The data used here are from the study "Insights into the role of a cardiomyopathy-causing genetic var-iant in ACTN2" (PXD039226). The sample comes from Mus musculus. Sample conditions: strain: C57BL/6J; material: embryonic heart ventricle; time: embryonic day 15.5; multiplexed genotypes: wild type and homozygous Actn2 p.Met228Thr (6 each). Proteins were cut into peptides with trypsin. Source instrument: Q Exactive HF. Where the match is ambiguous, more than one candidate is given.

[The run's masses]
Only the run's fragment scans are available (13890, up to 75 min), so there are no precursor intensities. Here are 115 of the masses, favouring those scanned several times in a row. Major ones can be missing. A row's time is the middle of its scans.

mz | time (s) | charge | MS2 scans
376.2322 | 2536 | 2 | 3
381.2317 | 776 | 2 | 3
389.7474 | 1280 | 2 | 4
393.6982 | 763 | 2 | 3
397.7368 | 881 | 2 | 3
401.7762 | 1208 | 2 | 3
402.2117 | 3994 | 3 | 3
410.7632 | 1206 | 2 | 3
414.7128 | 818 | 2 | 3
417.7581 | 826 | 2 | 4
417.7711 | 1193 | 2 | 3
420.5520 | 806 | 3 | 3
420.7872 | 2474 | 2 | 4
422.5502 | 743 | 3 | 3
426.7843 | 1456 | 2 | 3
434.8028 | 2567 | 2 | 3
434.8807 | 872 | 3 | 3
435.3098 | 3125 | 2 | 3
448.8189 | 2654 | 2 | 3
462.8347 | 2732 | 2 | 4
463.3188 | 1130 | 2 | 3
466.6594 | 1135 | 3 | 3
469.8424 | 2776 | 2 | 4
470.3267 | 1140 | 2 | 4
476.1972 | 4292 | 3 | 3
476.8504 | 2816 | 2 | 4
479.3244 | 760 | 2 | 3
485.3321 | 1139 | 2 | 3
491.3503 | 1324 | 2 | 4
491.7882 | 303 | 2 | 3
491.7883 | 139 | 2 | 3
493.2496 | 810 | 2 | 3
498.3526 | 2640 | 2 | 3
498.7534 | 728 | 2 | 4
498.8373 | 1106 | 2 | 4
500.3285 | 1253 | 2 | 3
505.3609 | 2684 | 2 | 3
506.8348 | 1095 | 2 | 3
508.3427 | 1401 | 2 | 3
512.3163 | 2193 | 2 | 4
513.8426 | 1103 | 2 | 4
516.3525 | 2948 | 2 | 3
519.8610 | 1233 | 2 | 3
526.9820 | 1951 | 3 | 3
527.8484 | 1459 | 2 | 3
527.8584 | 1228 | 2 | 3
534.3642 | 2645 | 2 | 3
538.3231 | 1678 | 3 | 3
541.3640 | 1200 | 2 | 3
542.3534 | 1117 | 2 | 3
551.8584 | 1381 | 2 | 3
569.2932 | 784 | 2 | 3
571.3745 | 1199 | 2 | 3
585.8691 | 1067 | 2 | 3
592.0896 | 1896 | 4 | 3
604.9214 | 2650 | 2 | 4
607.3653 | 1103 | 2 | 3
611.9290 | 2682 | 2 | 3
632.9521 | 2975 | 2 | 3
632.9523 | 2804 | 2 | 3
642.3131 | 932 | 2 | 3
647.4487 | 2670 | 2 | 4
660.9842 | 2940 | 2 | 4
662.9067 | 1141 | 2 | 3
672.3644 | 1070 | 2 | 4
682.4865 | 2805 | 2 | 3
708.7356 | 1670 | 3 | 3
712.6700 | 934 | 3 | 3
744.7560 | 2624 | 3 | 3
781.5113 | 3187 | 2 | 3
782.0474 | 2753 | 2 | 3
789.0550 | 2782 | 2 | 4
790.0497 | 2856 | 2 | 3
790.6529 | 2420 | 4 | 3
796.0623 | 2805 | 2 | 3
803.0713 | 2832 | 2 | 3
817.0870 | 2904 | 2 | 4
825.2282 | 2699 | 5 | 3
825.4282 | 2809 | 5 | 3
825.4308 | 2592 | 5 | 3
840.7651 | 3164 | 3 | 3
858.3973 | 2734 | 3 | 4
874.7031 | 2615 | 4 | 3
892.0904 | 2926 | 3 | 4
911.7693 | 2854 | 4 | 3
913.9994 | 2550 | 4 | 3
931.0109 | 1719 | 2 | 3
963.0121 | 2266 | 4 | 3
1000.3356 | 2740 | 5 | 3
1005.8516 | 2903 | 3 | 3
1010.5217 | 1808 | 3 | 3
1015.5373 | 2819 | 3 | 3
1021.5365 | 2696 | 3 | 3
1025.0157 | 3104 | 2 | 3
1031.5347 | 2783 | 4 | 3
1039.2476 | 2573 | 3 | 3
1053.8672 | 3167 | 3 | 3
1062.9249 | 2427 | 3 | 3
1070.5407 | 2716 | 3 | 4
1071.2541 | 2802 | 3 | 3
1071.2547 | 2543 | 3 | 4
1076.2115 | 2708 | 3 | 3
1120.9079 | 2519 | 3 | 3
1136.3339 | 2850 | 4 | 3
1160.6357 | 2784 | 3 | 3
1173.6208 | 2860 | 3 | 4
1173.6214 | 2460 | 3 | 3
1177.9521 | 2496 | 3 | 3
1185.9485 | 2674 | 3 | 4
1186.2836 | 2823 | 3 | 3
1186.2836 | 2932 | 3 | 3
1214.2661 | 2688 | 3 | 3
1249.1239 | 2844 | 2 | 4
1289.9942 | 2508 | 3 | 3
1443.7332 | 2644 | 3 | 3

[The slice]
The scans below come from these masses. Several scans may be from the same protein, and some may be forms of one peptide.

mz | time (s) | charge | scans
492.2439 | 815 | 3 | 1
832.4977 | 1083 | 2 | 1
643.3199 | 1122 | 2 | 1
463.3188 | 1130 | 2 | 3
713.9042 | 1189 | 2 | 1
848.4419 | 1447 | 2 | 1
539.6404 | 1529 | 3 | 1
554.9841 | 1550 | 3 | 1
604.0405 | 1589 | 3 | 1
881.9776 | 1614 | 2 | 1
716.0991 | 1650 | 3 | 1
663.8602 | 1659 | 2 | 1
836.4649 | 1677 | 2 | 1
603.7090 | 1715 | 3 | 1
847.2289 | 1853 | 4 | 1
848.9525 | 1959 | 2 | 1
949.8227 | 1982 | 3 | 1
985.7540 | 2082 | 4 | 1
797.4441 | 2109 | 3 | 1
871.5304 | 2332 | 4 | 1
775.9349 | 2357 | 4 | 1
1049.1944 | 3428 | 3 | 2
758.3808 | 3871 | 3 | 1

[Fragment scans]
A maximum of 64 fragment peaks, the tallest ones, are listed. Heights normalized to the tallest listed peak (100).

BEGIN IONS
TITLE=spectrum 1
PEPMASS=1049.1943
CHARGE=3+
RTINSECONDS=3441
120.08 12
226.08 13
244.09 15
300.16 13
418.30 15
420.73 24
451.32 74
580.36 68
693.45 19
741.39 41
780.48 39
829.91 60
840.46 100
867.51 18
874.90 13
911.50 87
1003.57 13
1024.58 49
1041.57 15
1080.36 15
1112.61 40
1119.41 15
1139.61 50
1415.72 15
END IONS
Plausible peptides: no peptide assigned

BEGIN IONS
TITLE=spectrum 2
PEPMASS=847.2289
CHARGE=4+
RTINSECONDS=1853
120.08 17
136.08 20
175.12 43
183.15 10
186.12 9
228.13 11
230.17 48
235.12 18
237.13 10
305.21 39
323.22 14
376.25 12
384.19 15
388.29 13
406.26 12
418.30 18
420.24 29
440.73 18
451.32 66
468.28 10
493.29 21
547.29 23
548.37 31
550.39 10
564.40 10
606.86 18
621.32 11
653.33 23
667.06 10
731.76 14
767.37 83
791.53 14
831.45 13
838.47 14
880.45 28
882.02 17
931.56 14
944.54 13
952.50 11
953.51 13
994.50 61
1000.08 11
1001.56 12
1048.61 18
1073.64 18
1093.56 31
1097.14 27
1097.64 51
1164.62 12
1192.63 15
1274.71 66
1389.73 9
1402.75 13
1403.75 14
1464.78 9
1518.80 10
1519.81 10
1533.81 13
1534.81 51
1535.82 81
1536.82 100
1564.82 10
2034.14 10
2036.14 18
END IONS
Plausible peptides:
1. (tmtpro)-TSC(cam)NLNVVPPHVEFLRPLTDLQVK(tmtpro) via the M+1 peak [0.99]
Labelled peaks:
451.32	y1 +K(tmtpro)
550.39	y2 +V
791.53	y4 +LQ
882.02	y12++
931.56	y13++ +V
1000.08	y14++ +H
667.06	y14+++
1048.61	y15++ +P
1097.14	y16++ +P
731.76	y16+++
406.26	b1 +(tmtpro)-T
493.29	b2 +S
653.33	b3 +C(cam)
767.37	b4 +N
880.45	b5 +L
994.50	b6 +N
1093.56	b7 +V
1192.63	b8 +V
120.08	immonium F
305.21	whole tag
1097.64	y16++ isotope

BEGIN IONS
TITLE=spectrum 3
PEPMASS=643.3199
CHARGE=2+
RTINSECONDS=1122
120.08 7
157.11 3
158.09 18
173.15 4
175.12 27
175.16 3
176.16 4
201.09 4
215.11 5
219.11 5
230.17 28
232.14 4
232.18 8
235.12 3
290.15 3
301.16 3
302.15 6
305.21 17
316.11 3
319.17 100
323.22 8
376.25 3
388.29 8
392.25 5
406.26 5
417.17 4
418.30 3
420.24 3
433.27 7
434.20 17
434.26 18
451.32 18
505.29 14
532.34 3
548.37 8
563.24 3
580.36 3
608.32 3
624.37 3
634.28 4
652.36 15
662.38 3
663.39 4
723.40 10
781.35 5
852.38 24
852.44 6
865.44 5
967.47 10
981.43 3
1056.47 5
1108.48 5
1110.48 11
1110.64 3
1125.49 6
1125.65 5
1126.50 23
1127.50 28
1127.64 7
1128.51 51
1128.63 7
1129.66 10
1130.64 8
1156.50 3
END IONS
Plausible peptides:
1. (tmtpro)-EAFAEDSGR [0.99]
Labelled peaks:
175.12	y1 +R
232.14	y2 +G
319.17	y3 +S
434.20	y4 +D
563.24	y5 +E
634.28	y6 +A
781.35	y7 +F
852.38	y8 +A
434.26	b1 +(tmtpro)-E
505.29	b2 +A
652.36	b3 +F
723.40	b4 +A
852.44	b5 +E
967.47	b6 +D
157.11	y1-H2O
158.09	y1-NH3
215.11	y2-NH3
301.16	y3-H2O
302.15	y3-NH3
417.17	y4-NH3
406.26	a1
624.37	a3
201.09	int AE
219.11	int AF
290.15	int AFA
316.11	int AED
120.08	immonium F
305.21	whole tag

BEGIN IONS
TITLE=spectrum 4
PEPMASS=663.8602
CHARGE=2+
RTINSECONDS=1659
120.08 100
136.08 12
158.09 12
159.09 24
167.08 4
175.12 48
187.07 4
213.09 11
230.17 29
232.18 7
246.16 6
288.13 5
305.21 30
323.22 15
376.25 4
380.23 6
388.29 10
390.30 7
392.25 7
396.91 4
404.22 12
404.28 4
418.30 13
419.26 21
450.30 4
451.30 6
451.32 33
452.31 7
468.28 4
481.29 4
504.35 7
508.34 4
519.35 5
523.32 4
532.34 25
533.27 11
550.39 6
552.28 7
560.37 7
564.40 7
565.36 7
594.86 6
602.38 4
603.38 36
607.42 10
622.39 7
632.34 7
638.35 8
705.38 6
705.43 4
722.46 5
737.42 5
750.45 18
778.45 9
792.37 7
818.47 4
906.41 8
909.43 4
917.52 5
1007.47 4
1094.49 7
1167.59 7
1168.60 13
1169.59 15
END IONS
Plausible peptides:
1. (tmtpro)-ITWFANDR [0.90]
Labelled peaks:
175.12	y1 +R
909.43	y7
418.30	b1 +(tmtpro)-I
519.35	b2 +T
705.43	b3 +W
158.09	y1-NH3
390.30	a1
120.08	immonium F
159.09	immonium W
305.21	whole tag

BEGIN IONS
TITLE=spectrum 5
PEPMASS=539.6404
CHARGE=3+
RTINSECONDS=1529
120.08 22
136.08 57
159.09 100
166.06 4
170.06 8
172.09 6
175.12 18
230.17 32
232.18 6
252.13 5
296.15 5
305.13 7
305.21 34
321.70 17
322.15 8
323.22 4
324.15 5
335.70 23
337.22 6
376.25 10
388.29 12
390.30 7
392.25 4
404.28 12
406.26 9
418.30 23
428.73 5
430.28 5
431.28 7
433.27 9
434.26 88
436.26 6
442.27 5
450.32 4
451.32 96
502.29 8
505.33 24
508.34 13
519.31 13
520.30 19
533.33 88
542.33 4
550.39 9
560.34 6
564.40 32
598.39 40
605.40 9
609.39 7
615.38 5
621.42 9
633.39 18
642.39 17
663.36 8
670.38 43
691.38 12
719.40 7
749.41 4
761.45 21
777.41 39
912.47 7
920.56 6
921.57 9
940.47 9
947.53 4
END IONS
Plausible peptides:
1. (tmtpro)-EVHWYFK(tmtpro) [0.99]
Labelled peaks:
451.32	y1 +K(tmtpro)
598.39	y2 +F
761.45	y3 +Y
947.53	y4 +W
434.26	b1 +(tmtpro)-E
533.33	b2 +V
670.38	b3 +H
335.70	b3++
428.73	b4++ +W
406.26	a1
505.33	a2
642.39	a3
296.15	int HW-CO
324.15	int HW
120.08	immonium F
136.08	immonium Y
159.09	immonium W
305.21	whole tag

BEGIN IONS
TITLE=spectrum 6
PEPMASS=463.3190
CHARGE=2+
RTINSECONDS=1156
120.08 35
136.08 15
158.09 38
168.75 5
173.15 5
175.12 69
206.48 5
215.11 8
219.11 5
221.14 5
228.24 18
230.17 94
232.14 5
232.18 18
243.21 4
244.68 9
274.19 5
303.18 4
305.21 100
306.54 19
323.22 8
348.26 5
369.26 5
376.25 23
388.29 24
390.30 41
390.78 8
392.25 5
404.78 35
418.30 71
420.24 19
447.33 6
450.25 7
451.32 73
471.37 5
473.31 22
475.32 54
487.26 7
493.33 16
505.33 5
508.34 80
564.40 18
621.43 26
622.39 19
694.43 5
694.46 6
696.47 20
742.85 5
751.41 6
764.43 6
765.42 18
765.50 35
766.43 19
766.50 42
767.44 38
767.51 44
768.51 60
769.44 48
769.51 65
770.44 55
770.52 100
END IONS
Plausible peptides: unidentified

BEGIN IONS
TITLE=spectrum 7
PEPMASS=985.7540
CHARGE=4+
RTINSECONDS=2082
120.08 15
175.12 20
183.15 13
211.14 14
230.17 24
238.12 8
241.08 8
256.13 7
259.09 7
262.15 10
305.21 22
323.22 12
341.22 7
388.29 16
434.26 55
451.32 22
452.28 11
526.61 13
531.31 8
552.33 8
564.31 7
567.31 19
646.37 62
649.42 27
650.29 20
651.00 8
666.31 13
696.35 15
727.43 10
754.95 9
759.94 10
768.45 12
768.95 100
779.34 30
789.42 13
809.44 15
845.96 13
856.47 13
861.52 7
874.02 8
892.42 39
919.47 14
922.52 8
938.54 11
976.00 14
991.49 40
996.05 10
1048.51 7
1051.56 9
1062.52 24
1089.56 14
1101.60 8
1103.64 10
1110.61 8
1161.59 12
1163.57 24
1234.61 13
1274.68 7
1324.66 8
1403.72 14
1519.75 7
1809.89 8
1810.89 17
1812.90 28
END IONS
Plausible peptides:
1. (tmtpro)-EPPVEFTK(tmtpro)PLEDQTVEEEATAVLEC(cam)EVSR [0.99]
Labelled peaks:
175.12	y1 +R
262.15	y2 +S
650.29	y5 +C(cam)EV
779.34	y6 +E
892.42	y7 +L
991.49	y8 +V
1062.52	y9 +A
1163.57	y10 +T
1234.61	y11 +A
434.26	b1 +(tmtpro)-E
531.31	b2 +P
727.43	b4 +PV
856.47	b5 +E
768.95	b8++ +FTK(tmtpro)
874.02	b10++ +PL
938.54	b11++ +E
996.05	b12++ +D
1110.61	b14++ +QT
759.94	b8-H2O++
1051.56	b13-NH3++
1101.60	b14-H2O++
183.15	int PL-CO
211.14	int PL
241.08	int EE-H2O
259.09	int EE
120.08	immonium F
305.21	whole tag

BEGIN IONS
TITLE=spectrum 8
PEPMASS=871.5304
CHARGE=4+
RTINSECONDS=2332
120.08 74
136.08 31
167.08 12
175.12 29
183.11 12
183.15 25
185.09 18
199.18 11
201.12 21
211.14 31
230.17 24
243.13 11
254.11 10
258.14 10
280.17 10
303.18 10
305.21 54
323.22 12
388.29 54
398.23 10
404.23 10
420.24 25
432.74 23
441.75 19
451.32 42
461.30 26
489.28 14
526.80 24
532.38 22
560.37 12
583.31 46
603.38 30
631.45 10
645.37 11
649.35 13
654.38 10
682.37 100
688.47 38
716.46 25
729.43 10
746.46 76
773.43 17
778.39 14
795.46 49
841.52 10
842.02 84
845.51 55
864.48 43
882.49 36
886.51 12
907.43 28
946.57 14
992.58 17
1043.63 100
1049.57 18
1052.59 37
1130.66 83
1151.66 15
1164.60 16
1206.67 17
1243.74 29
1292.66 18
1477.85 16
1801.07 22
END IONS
Plausible peptides:
1. (tmtpro)-DYVISLGVVK(tmtpro)PLLSFISPSIPITFLR [0.99]
Labelled peaks:
175.12	y1 +R
746.46	y6
946.57	y8 +SI
1043.63	y9 +P
1130.66	y10 +S
1243.74	y11 +I
1477.85	y13 +SF
1801.07	y16 +PLL
420.24	b1 +(tmtpro)-D
583.31	b2 +Y
682.37	b3 +V
795.46	b4 +I
882.49	b5 +S
1052.59	b7 +LG
1151.66	b8 +V
842.02	b10++ +VK(tmtpro)
729.43	y6-NH3
864.48	b5-H2O
654.38	a3
167.08	int SP-H2O
183.11	int IS-H2O
183.15	int PL-CO
185.09	int SP
201.12	int IS
211.14	int PL
258.14	int SLG
532.38	int VK(tmtpro)
631.45	int VVK(tmtpro)
688.47	int GVVK(tmtpro)
120.08	immonium F
136.08	immonium Y
305.21	whole tag

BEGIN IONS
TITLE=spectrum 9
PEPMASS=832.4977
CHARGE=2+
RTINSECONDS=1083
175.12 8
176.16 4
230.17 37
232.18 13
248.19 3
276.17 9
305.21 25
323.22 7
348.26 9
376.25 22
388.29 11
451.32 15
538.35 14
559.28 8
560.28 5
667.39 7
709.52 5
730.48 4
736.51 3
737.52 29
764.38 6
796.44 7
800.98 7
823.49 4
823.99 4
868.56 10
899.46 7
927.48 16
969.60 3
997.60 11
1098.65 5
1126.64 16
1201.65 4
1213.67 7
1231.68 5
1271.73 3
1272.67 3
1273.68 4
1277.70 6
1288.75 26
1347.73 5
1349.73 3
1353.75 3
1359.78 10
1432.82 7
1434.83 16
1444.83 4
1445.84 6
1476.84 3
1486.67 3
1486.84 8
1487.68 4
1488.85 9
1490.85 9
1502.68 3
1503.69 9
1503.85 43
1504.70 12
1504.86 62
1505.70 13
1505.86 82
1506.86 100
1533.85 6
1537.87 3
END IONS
Plausible peptides:
1. (tmtpro)-APTVK(tmtpro)PGETR [0.90]
Labelled peaks:
175.12	y1 +R
276.17	y2 +T
559.28	y5 +PGE
1288.75	y9
376.25	b1 +(tmtpro)-A
1271.73	y9-NH3
348.26	a1
823.49	precursor-H2O++
823.99	precursor-NH3++
305.21	whole tag

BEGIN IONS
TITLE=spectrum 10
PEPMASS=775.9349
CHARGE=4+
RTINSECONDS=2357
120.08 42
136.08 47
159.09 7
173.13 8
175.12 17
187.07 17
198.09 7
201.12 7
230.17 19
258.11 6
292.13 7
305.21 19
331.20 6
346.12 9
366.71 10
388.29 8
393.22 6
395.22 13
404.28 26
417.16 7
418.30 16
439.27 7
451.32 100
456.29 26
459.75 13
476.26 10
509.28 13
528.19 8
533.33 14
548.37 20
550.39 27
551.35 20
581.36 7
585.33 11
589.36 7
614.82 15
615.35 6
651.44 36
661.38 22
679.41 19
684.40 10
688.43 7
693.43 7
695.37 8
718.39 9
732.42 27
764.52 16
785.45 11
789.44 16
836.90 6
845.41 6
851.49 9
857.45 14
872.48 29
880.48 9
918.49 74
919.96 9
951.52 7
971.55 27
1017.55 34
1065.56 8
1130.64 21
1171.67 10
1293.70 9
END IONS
Plausible peptides:
1. (tmtpro)-LDQAGEVLYQAC(cam)NAITTAILTVK(tmtpro) [0.99]
Labelled peaks:
451.32	y1 +K(tmtpro)
550.39	y2 +V
651.44	y3 +T
764.52	y4 +L
418.30	b1 +(tmtpro)-L
533.33	b2 +D
661.38	b3 +Q
732.42	b4 +A
789.44	b5 +G
918.49	b6 +E
1017.55	b7 +V
1130.64	b8 +L
1293.70	b9 +Y
173.13	int TV-CO
187.07	int GE
201.12	int TV
258.11	int AGE
292.13	int YQ
346.12	int AC(cam)N
417.16	int AC(cam)NA
136.08	immonium Y
305.21	whole tag
Likely also present: (tmtpro)-VFQSNANYAENFIQSIVSTVEPALR/4 at m/z 776.16, with y1 175.12, y4 456.29, b2 551.35, y5 585.33, b3 679.41, y6 684.40, y7 785.45, y8 872.48, b5 880.48, b6 951.52, y9 971.55, b7 1065.56, y11 1171.67

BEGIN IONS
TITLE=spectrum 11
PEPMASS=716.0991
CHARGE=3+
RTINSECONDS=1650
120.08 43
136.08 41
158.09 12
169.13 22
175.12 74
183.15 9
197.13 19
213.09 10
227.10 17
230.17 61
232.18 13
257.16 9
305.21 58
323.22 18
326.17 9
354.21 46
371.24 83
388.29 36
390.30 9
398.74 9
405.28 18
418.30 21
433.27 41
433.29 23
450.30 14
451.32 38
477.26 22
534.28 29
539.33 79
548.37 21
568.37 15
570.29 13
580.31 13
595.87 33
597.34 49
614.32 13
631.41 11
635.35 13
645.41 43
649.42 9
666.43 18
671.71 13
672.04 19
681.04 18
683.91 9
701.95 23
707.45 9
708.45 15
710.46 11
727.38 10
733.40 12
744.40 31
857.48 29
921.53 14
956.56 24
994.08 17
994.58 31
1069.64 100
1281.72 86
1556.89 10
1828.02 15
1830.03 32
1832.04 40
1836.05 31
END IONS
Plausible peptides:
1. (tmtpro)-QK(tmtpro)PDIVLFPEPVR [0.99]
Labelled peaks:
175.12	y1 +R
371.24	y3 +PV
597.34	y5 +PE
744.40	y6 +F
857.48	y7 +L
956.56	y8 +V
1069.64	y9 +I
1281.72	y11 +PD
433.27	b1 +(tmtpro)-Q
433.29	b2++ +K(tmtpro)
539.33	b4++ +PD
595.87	b5++ +I
645.41	b6++ +V
701.95	b7++ +L
158.09	y1-NH3
257.16	y2-NH3
354.21	y3-NH3
580.31	y5-NH3
727.38	y6-NH3
405.28	a1
169.13	int PV-CO
197.13	int PV
213.09	int PD
227.10	int PE
326.17	int PDI
120.08	immonium F
305.21	whole tag

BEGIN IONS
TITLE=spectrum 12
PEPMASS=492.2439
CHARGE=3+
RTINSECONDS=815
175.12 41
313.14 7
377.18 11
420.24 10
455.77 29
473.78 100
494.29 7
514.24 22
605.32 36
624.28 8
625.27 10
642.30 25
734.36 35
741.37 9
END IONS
Plausible peptides:
1. (tmtpro)-DGQEVQHSDR [0.99]
Labelled peaks:
175.12	y1 +R
377.18	y3 +SD
514.24	y4 +H
642.30	y5 +Q
741.37	y6 +V
420.24	b1 +(tmtpro)-D
605.32	b3 +GQ
734.36	b4 +E
624.28	y5-H2O
625.27	y5-NH3
313.14	y5-NH3++

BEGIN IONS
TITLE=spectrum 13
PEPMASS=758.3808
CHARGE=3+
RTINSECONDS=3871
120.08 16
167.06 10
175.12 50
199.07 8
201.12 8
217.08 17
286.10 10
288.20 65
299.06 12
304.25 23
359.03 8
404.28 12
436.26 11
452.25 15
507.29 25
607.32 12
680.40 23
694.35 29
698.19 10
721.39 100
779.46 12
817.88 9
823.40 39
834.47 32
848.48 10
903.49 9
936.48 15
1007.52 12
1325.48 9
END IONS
Plausible peptides:
1. (tmtpro)-MAVDISESEAIESGFDIR [0.99]
Labelled peaks:
175.12	y1 +R
288.20	y2 +I
607.32	y5 +GFD
694.35	y6 +S
823.40	y7 +E
936.48	y8 +I
1007.52	y9 +A
436.26	b1 +(tmtpro)-M
507.29	b2 +A
721.39	b4 +VD
834.47	b5 +I
903.49	b6-H2O
199.07	int SE-H2O
201.12	int IS
217.08	int SE
120.08	immonium F

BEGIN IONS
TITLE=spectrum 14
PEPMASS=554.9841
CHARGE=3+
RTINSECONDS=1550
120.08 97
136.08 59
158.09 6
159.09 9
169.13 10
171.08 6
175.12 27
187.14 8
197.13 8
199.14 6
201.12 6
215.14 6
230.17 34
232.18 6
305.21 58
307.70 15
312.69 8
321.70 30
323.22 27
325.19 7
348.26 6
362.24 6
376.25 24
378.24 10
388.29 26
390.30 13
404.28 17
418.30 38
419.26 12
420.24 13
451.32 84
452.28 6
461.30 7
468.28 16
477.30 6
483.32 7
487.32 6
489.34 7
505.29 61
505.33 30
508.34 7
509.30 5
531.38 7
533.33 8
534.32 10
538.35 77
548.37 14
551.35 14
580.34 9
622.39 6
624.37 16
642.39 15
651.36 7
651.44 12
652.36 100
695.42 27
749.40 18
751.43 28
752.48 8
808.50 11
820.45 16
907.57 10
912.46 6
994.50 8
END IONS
Plausible peptides:
1. (tmtpro)-AEFVC(cam)TISK(tmtpro) [0.99]
Labelled peaks:
451.32	y1 +K(tmtpro)
538.35	y2 +S
651.44	y3 +I
752.48	y4 +T
376.25	b1 +(tmtpro)-A
505.29	b2 +E
652.36	b3 +F
751.43	b4 +V
994.50	b6-H2O
348.26	a1
477.30	a2
624.37	a3
187.14	int TI-CO
197.13	int TI-H2O
201.12	int IS
215.14	int TI
120.08	immonium F
305.21	whole tag

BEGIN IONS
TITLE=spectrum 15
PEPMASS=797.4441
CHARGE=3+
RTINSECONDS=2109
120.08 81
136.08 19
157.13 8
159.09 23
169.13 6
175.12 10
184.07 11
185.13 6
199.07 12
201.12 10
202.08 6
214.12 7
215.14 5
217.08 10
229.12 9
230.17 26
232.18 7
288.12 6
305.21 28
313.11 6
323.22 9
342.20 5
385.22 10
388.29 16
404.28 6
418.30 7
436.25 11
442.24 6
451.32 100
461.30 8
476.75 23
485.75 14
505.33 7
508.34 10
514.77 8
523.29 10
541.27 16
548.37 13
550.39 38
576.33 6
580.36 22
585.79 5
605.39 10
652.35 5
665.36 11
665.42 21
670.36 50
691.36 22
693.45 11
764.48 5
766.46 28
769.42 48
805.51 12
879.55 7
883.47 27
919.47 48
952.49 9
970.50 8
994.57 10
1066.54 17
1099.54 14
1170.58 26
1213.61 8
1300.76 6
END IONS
Plausible peptides:
1. (tmtpro)-MSFVNSEAILDITDVK(tmtpro) [0.99]
Labelled peaks:
451.32	y1 +K(tmtpro)
550.39	y2 +V
665.42	y3 +D
766.46	y4 +T
879.55	y5 +I
994.57	y6 +D
436.25	b1 +(tmtpro)-M
523.29	b2 +S
670.36	b3 +F
769.42	b4 +V
883.47	b5 +N
970.50	b6 +S
1099.54	b7 +E
1170.58	b8 +A
652.35	b3-H2O
952.49	b6-H2O
157.13	int AI-CO
184.07	int NS-H2O
185.13	int AI
199.07	int SE-H2O
201.12	int LD-CO
202.08	int NS
214.12	int VN
215.14	int IT
217.08	int SE
229.12	int LD
288.12	int SEA
342.20	int ILD
120.08	immonium F
305.21	whole tag

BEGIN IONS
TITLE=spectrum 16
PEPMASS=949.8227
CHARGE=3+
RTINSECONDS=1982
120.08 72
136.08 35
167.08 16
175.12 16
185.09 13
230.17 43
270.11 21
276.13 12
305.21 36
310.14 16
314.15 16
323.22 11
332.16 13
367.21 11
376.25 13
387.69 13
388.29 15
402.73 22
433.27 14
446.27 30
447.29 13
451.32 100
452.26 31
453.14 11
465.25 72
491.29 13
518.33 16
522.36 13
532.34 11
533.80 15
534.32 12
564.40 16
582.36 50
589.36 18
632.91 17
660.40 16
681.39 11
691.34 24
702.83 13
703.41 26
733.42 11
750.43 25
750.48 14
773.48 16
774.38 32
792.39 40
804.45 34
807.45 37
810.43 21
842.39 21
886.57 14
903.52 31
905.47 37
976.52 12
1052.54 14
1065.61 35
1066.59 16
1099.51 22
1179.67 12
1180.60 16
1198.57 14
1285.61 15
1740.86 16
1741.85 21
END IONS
Plausible peptides:
1. (tmtpro)-AASFEC(cam)EVSHFNVPSMWLK(tmtpro) [0.99]
Labelled peaks:
451.32	y1 +K(tmtpro)
564.40	y2 +L
750.48	y3 +W
1065.61	y6 +PSM
376.25	b1 +(tmtpro)-A
447.29	b2 +A
534.32	b3 +S
681.39	b4 +F
810.43	b5 +E
1099.51	b7 +C(cam)E
1198.57	b8 +V
1285.61	b9 +S
842.39	b12++ +HFN
702.83	b10-H2O++
120.08	immonium F
305.21	whole tag
Likely also present: (tmtpro)-C(cam)PETLFQPSFIGMESAGIHETTYNSIMK(tmtpro)/4 at m/z 949.97, with y2 582.36, b3 691.34, b4 792.39, b5 905.47, b6 1052.54, b7 1180.60

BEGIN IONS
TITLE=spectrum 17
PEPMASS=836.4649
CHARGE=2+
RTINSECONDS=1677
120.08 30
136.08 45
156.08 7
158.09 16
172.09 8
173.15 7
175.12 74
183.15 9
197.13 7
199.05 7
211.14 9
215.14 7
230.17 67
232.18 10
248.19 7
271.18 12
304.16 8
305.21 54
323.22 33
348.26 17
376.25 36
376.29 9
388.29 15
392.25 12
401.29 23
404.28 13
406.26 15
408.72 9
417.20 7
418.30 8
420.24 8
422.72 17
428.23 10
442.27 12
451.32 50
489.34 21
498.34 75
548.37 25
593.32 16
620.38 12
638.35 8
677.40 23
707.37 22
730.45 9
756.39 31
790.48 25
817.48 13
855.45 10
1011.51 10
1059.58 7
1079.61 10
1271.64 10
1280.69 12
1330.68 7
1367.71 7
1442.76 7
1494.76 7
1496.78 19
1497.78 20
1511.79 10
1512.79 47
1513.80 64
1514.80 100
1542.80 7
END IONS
Plausible peptides:
1. (tmtpro)-SSNYVSSLEILR [0.99]
Labelled peaks:
175.12	y1 +R
401.29	y3 +IL
730.45	y6 +SLE
817.48	y7 +S
1079.61	y9 +YV
1280.69	y11 +SN
392.25	b1 +(tmtpro)-S
593.32	b3 +SN
756.39	b4 +Y
855.45	b5 +V
1271.64	b9
158.09	y1-NH3
271.18	y2-NH3
1011.51	b7-H2O
417.20	int SSLE
136.08	immonium Y
305.21	whole tag

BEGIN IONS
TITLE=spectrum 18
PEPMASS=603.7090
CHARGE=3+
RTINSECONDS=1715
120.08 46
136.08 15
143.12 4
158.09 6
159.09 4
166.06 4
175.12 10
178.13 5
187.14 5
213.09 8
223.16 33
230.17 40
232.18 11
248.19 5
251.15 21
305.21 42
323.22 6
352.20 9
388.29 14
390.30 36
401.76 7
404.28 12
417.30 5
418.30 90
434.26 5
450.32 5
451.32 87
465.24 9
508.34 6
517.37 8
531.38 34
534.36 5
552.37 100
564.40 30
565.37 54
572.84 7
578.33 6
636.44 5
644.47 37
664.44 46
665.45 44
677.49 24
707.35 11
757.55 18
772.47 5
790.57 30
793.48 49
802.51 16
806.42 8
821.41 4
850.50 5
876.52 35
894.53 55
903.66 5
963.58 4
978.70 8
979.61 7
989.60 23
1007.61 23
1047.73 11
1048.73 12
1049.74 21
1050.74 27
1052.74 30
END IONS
Plausible peptides:
1. (tmtpro)-LFVETLHITK(tmtpro) [0.99]
Labelled peaks:
451.32	y1 +K(tmtpro)
552.37	y2 +T
665.45	y3 +I
802.51	y4 +H
401.76	y4++
418.30	b1 +(tmtpro)-L
565.37	b2 +F
664.44	b3 +V
793.48	b4 +E
894.53	b5 +T
1007.61	b6 +L
572.84	b7++ +H
534.36	y2-H2O
876.52	b5-H2O
989.60	b6-H2O
390.30	a1
636.44	a3
979.61	a6
223.16	int LH-CO
251.15	int LH
352.20	int TLH
120.08	immonium F
305.21	whole tag

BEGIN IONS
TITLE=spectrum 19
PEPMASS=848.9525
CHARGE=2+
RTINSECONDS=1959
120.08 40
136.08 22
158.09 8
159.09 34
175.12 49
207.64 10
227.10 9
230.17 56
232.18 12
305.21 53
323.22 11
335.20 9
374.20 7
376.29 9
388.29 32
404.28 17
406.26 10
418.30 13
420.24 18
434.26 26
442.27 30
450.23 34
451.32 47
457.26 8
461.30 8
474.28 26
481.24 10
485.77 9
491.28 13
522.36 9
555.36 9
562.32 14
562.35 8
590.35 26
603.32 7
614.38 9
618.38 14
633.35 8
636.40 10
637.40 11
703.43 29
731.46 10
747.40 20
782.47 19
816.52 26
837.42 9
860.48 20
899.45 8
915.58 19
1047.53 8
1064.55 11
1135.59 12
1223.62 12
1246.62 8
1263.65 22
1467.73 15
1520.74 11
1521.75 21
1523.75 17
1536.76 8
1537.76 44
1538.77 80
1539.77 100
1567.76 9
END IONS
Plausible peptides:
1. (tmtpro)-EQANLFSEWLR [0.99]
Labelled peaks:
175.12	y1 +R
474.28	y3 +WL
603.32	y4 +E
837.42	y6 +FS
1064.55	y8 +NL
1135.59	y9 +A
1263.65	y10 +Q
434.26	b1 +(tmtpro)-E
562.32	b2 +Q
633.35	b3 +A
747.40	b4 +N
860.48	b5 +L
1223.62	b8 +FSE
158.09	y1-NH3
457.26	y3-NH3
1047.53	y8-NH3
1246.62	y10-NH3
406.26	a1
120.08	immonium F
159.09	immonium W
305.21	whole tag
Likely also present: (tmtpro)-DAVLLVFANK(tmtpro)/2 at m/z 849.53, with y1 451.32, b2 491.28, b3 590.35, y3 636.40, b4 703.43, b5 816.52, b6 915.58

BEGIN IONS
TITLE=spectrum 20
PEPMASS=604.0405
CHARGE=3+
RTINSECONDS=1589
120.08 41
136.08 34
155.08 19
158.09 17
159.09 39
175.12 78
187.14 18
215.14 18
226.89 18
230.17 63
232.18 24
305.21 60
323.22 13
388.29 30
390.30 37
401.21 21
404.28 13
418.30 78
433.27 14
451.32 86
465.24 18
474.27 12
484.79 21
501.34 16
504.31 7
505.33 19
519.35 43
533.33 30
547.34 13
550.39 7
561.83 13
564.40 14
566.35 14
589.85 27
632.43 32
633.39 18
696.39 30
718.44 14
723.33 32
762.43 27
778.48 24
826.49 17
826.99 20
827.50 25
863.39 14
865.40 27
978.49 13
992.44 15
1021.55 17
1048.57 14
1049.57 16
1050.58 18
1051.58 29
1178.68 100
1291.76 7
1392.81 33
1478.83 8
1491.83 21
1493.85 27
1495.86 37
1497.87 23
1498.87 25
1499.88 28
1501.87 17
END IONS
Plausible peptides:
1. (tmtpro)-ITIPTFK(tmtpro)PER [0.99]
Labelled peaks:
175.12	y1 +R
401.21	y3 +PE
1178.68	y7
589.85	y7++
1291.76	y8 +I
1392.81	y9 +T
418.30	b1 +(tmtpro)-I
519.35	b2 +T
632.43	b3 +I
158.09	y1-NH3
501.34	b2-H2O
390.30	a1
778.48	int PTFK(tmtpro)
120.08	immonium F
305.21	whole tag

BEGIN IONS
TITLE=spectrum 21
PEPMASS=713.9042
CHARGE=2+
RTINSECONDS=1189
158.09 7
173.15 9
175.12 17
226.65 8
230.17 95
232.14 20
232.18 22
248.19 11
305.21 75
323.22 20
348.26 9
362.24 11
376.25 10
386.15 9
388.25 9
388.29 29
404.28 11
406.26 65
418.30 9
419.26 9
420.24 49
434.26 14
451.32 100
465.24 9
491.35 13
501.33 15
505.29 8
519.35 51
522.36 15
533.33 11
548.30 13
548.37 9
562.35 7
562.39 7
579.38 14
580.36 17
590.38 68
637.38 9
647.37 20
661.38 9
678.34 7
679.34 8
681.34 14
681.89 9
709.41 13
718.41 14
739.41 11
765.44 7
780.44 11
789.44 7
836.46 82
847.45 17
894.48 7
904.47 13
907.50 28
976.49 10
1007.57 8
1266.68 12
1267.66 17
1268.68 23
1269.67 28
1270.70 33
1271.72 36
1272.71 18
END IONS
Plausible peptides:
1. (tmtpro)-DINAEEK(tmtpro) [0.99]
Labelled peaks:
451.32	y1 +K(tmtpro)
580.36	y2 +E
709.41	y3 +E
780.44	y4 +A
894.48	y5 +N
1007.57	y6 +I
420.24	b1 +(tmtpro)-D
533.33	b2 +I
647.37	b3 +N
718.41	b4 +A
847.45	b5 +E
976.49	b6 +E
562.35	y2-H2O
305.21	whole tag

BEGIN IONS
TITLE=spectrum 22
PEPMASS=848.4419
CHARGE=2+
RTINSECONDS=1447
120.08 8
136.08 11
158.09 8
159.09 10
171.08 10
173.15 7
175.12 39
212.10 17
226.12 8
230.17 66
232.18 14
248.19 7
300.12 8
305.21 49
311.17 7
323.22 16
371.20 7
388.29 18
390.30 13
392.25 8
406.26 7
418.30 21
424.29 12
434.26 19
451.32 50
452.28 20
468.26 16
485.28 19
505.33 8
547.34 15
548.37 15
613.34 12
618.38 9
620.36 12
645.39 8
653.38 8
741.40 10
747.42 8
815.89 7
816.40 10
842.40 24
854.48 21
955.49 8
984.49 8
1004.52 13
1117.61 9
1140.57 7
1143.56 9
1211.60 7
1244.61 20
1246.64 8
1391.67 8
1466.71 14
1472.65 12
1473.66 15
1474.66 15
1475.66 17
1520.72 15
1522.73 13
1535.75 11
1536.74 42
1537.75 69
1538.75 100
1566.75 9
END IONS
Plausible peptides:
1. (tmtpro)-FTC(cam)EIQGAPNVR [0.99]
Labelled peaks:
175.12	y1 +R
485.28	y4 +PNV
613.34	y6 +GA
741.40	y7 +Q
371.20	y7++
854.48	y8 +I
1143.56	y10 +C(cam)E
1244.61	y11 +T
452.28	b1 +(tmtpro)-F
842.40	b4 +TC(cam)E
955.49	b5 +I
1140.57	b7 +QG
1211.60	b8 +A
158.09	y1-NH3
468.26	y4-NH3
424.29	a1
226.12	int GAP
311.17	int PNV
120.08	immonium F
305.21	whole tag

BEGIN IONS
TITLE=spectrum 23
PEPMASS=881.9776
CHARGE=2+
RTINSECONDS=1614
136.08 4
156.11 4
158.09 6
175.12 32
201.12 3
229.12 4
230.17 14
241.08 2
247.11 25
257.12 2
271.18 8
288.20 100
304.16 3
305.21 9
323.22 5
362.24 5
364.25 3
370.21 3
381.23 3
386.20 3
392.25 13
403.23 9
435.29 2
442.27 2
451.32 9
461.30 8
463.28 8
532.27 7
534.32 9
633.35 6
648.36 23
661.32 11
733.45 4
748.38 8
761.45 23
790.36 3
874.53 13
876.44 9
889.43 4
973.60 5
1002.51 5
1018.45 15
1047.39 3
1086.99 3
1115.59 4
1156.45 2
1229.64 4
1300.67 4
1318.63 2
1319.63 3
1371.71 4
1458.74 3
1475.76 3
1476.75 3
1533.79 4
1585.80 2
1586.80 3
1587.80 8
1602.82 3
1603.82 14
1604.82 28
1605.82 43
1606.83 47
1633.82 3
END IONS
Plausible peptides:
1. (tmtpro)-SAANLIVEEEDLR [0.99]
Labelled peaks:
175.12	y1 +R
288.20	y2 +L
403.23	y3 +D
532.27	y4 +E
661.32	y5 +E
790.36	y6 +E
889.43	y7 +V
1002.51	y8 +I
1115.59	y9 +L
1229.64	y10 +N
1300.67	y11 +A
1371.71	y12 +A
392.25	b1 +(tmtpro)-S
463.28	b2 +A
534.32	b3 +A
648.36	b4 +N
761.45	b5 +L
874.53	b6 +I
973.60	b7 +V
1475.76	b11
158.09	y1-NH3
271.18	y2-NH3
386.20	y3-NH3
364.25	a1
435.29	a2
733.45	a5
201.12	int VE-CO
229.12	int VE
257.12	int AAN
370.21	int AANL
305.21	whole tag
1476.75	b11 isotope

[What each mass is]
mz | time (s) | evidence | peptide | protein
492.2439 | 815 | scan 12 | (tmtpro)-DGQEVQHSDR | Ttn
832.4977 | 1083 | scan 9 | (tmtpro)-APTVK(tmtpro)PGETR | Ttn
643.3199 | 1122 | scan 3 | (tmtpro)-EAFAEDSGR | Ttn
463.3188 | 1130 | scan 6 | no label | -
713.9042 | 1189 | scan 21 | (tmtpro)-DINAEEK(tmtpro) | Ttn (or a close relative)
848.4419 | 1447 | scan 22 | (tmtpro)-FTC(cam)EIQGAPNVR | Ttn
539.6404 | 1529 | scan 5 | (tmtpro)-EVHWYFK(tmtpro) | Ttn
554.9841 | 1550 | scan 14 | (tmtpro)-AEFVC(cam)TISK(tmtpro) | Ttn
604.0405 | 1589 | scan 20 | (tmtpro)-ITIPTFK(tmtpro)PER | Ttn
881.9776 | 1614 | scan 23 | (tmtpro)-SAANLIVEEEDLR | Ttn
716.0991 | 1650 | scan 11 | (tmtpro)-QK(tmtpro)PDIVLFPEPVR | Ttn
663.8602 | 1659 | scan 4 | (tmtpro)-ITWFANDR | Ttn
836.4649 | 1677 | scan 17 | (tmtpro)-SSNYVSSLEILR | Ttn
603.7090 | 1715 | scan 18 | (tmtpro)-LFVETLHITK(tmtpro) | Ttn
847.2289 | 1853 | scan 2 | (tmtpro)-TSC(cam)NLNVVPPHVEFLRPLTDLQVK(tmtpro) via the M+1 peak | Ttn
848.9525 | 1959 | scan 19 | (tmtpro)-EQANLFSEWLR | Ttn
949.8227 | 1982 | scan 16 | (tmtpro)-AASFEC(cam)EVSHFNVPSMWLK(tmtpro) | Ttn
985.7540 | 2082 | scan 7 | (tmtpro)-EPPVEFTK(tmtpro)PLEDQTVEEEATAVLEC(cam)EVSR | Ttn
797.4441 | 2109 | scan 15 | (tmtpro)-MSFVNSEAILDITDVK(tmtpro) | Ttn
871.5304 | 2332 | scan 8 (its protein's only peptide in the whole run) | (tmtpro)-DYVISLGVVK(tmtpro)PLLSFISPSIPITFLR | Kpna4 (rests on one peptide)
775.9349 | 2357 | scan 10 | (tmtpro)-LDQAGEVLYQAC(cam)NAITTAILTVK(tmtpro) | Ttn
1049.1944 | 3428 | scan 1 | no label | -
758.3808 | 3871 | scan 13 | (tmtpro)-MAVDISESEAIESGFDIR | Ttn

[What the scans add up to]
- Scans 2, 3, 4, 5, 7, 9, 10, 11, 12, 13, 14, 15, 16, 17, 18, 19, 20, 21, 22 and 23: 20 peptides of Titin (Ttn, A2ASS6). These scans cover residues 862-871, 1007-1015, 1281-1298, 1845-1857, 2065-2074, 2397-2406, 2883-2892, 2904-2922, 2983-2989, 4074-4084, 4279-4285, 4363-4374, 4394-4405, 4674-4689, 5219-5226, 13249-13271, 14071-14099, 14152-14175, 14358-14366 and 14512-14524 of its 35213 residues. 1 of the peptides could also come from a close relative.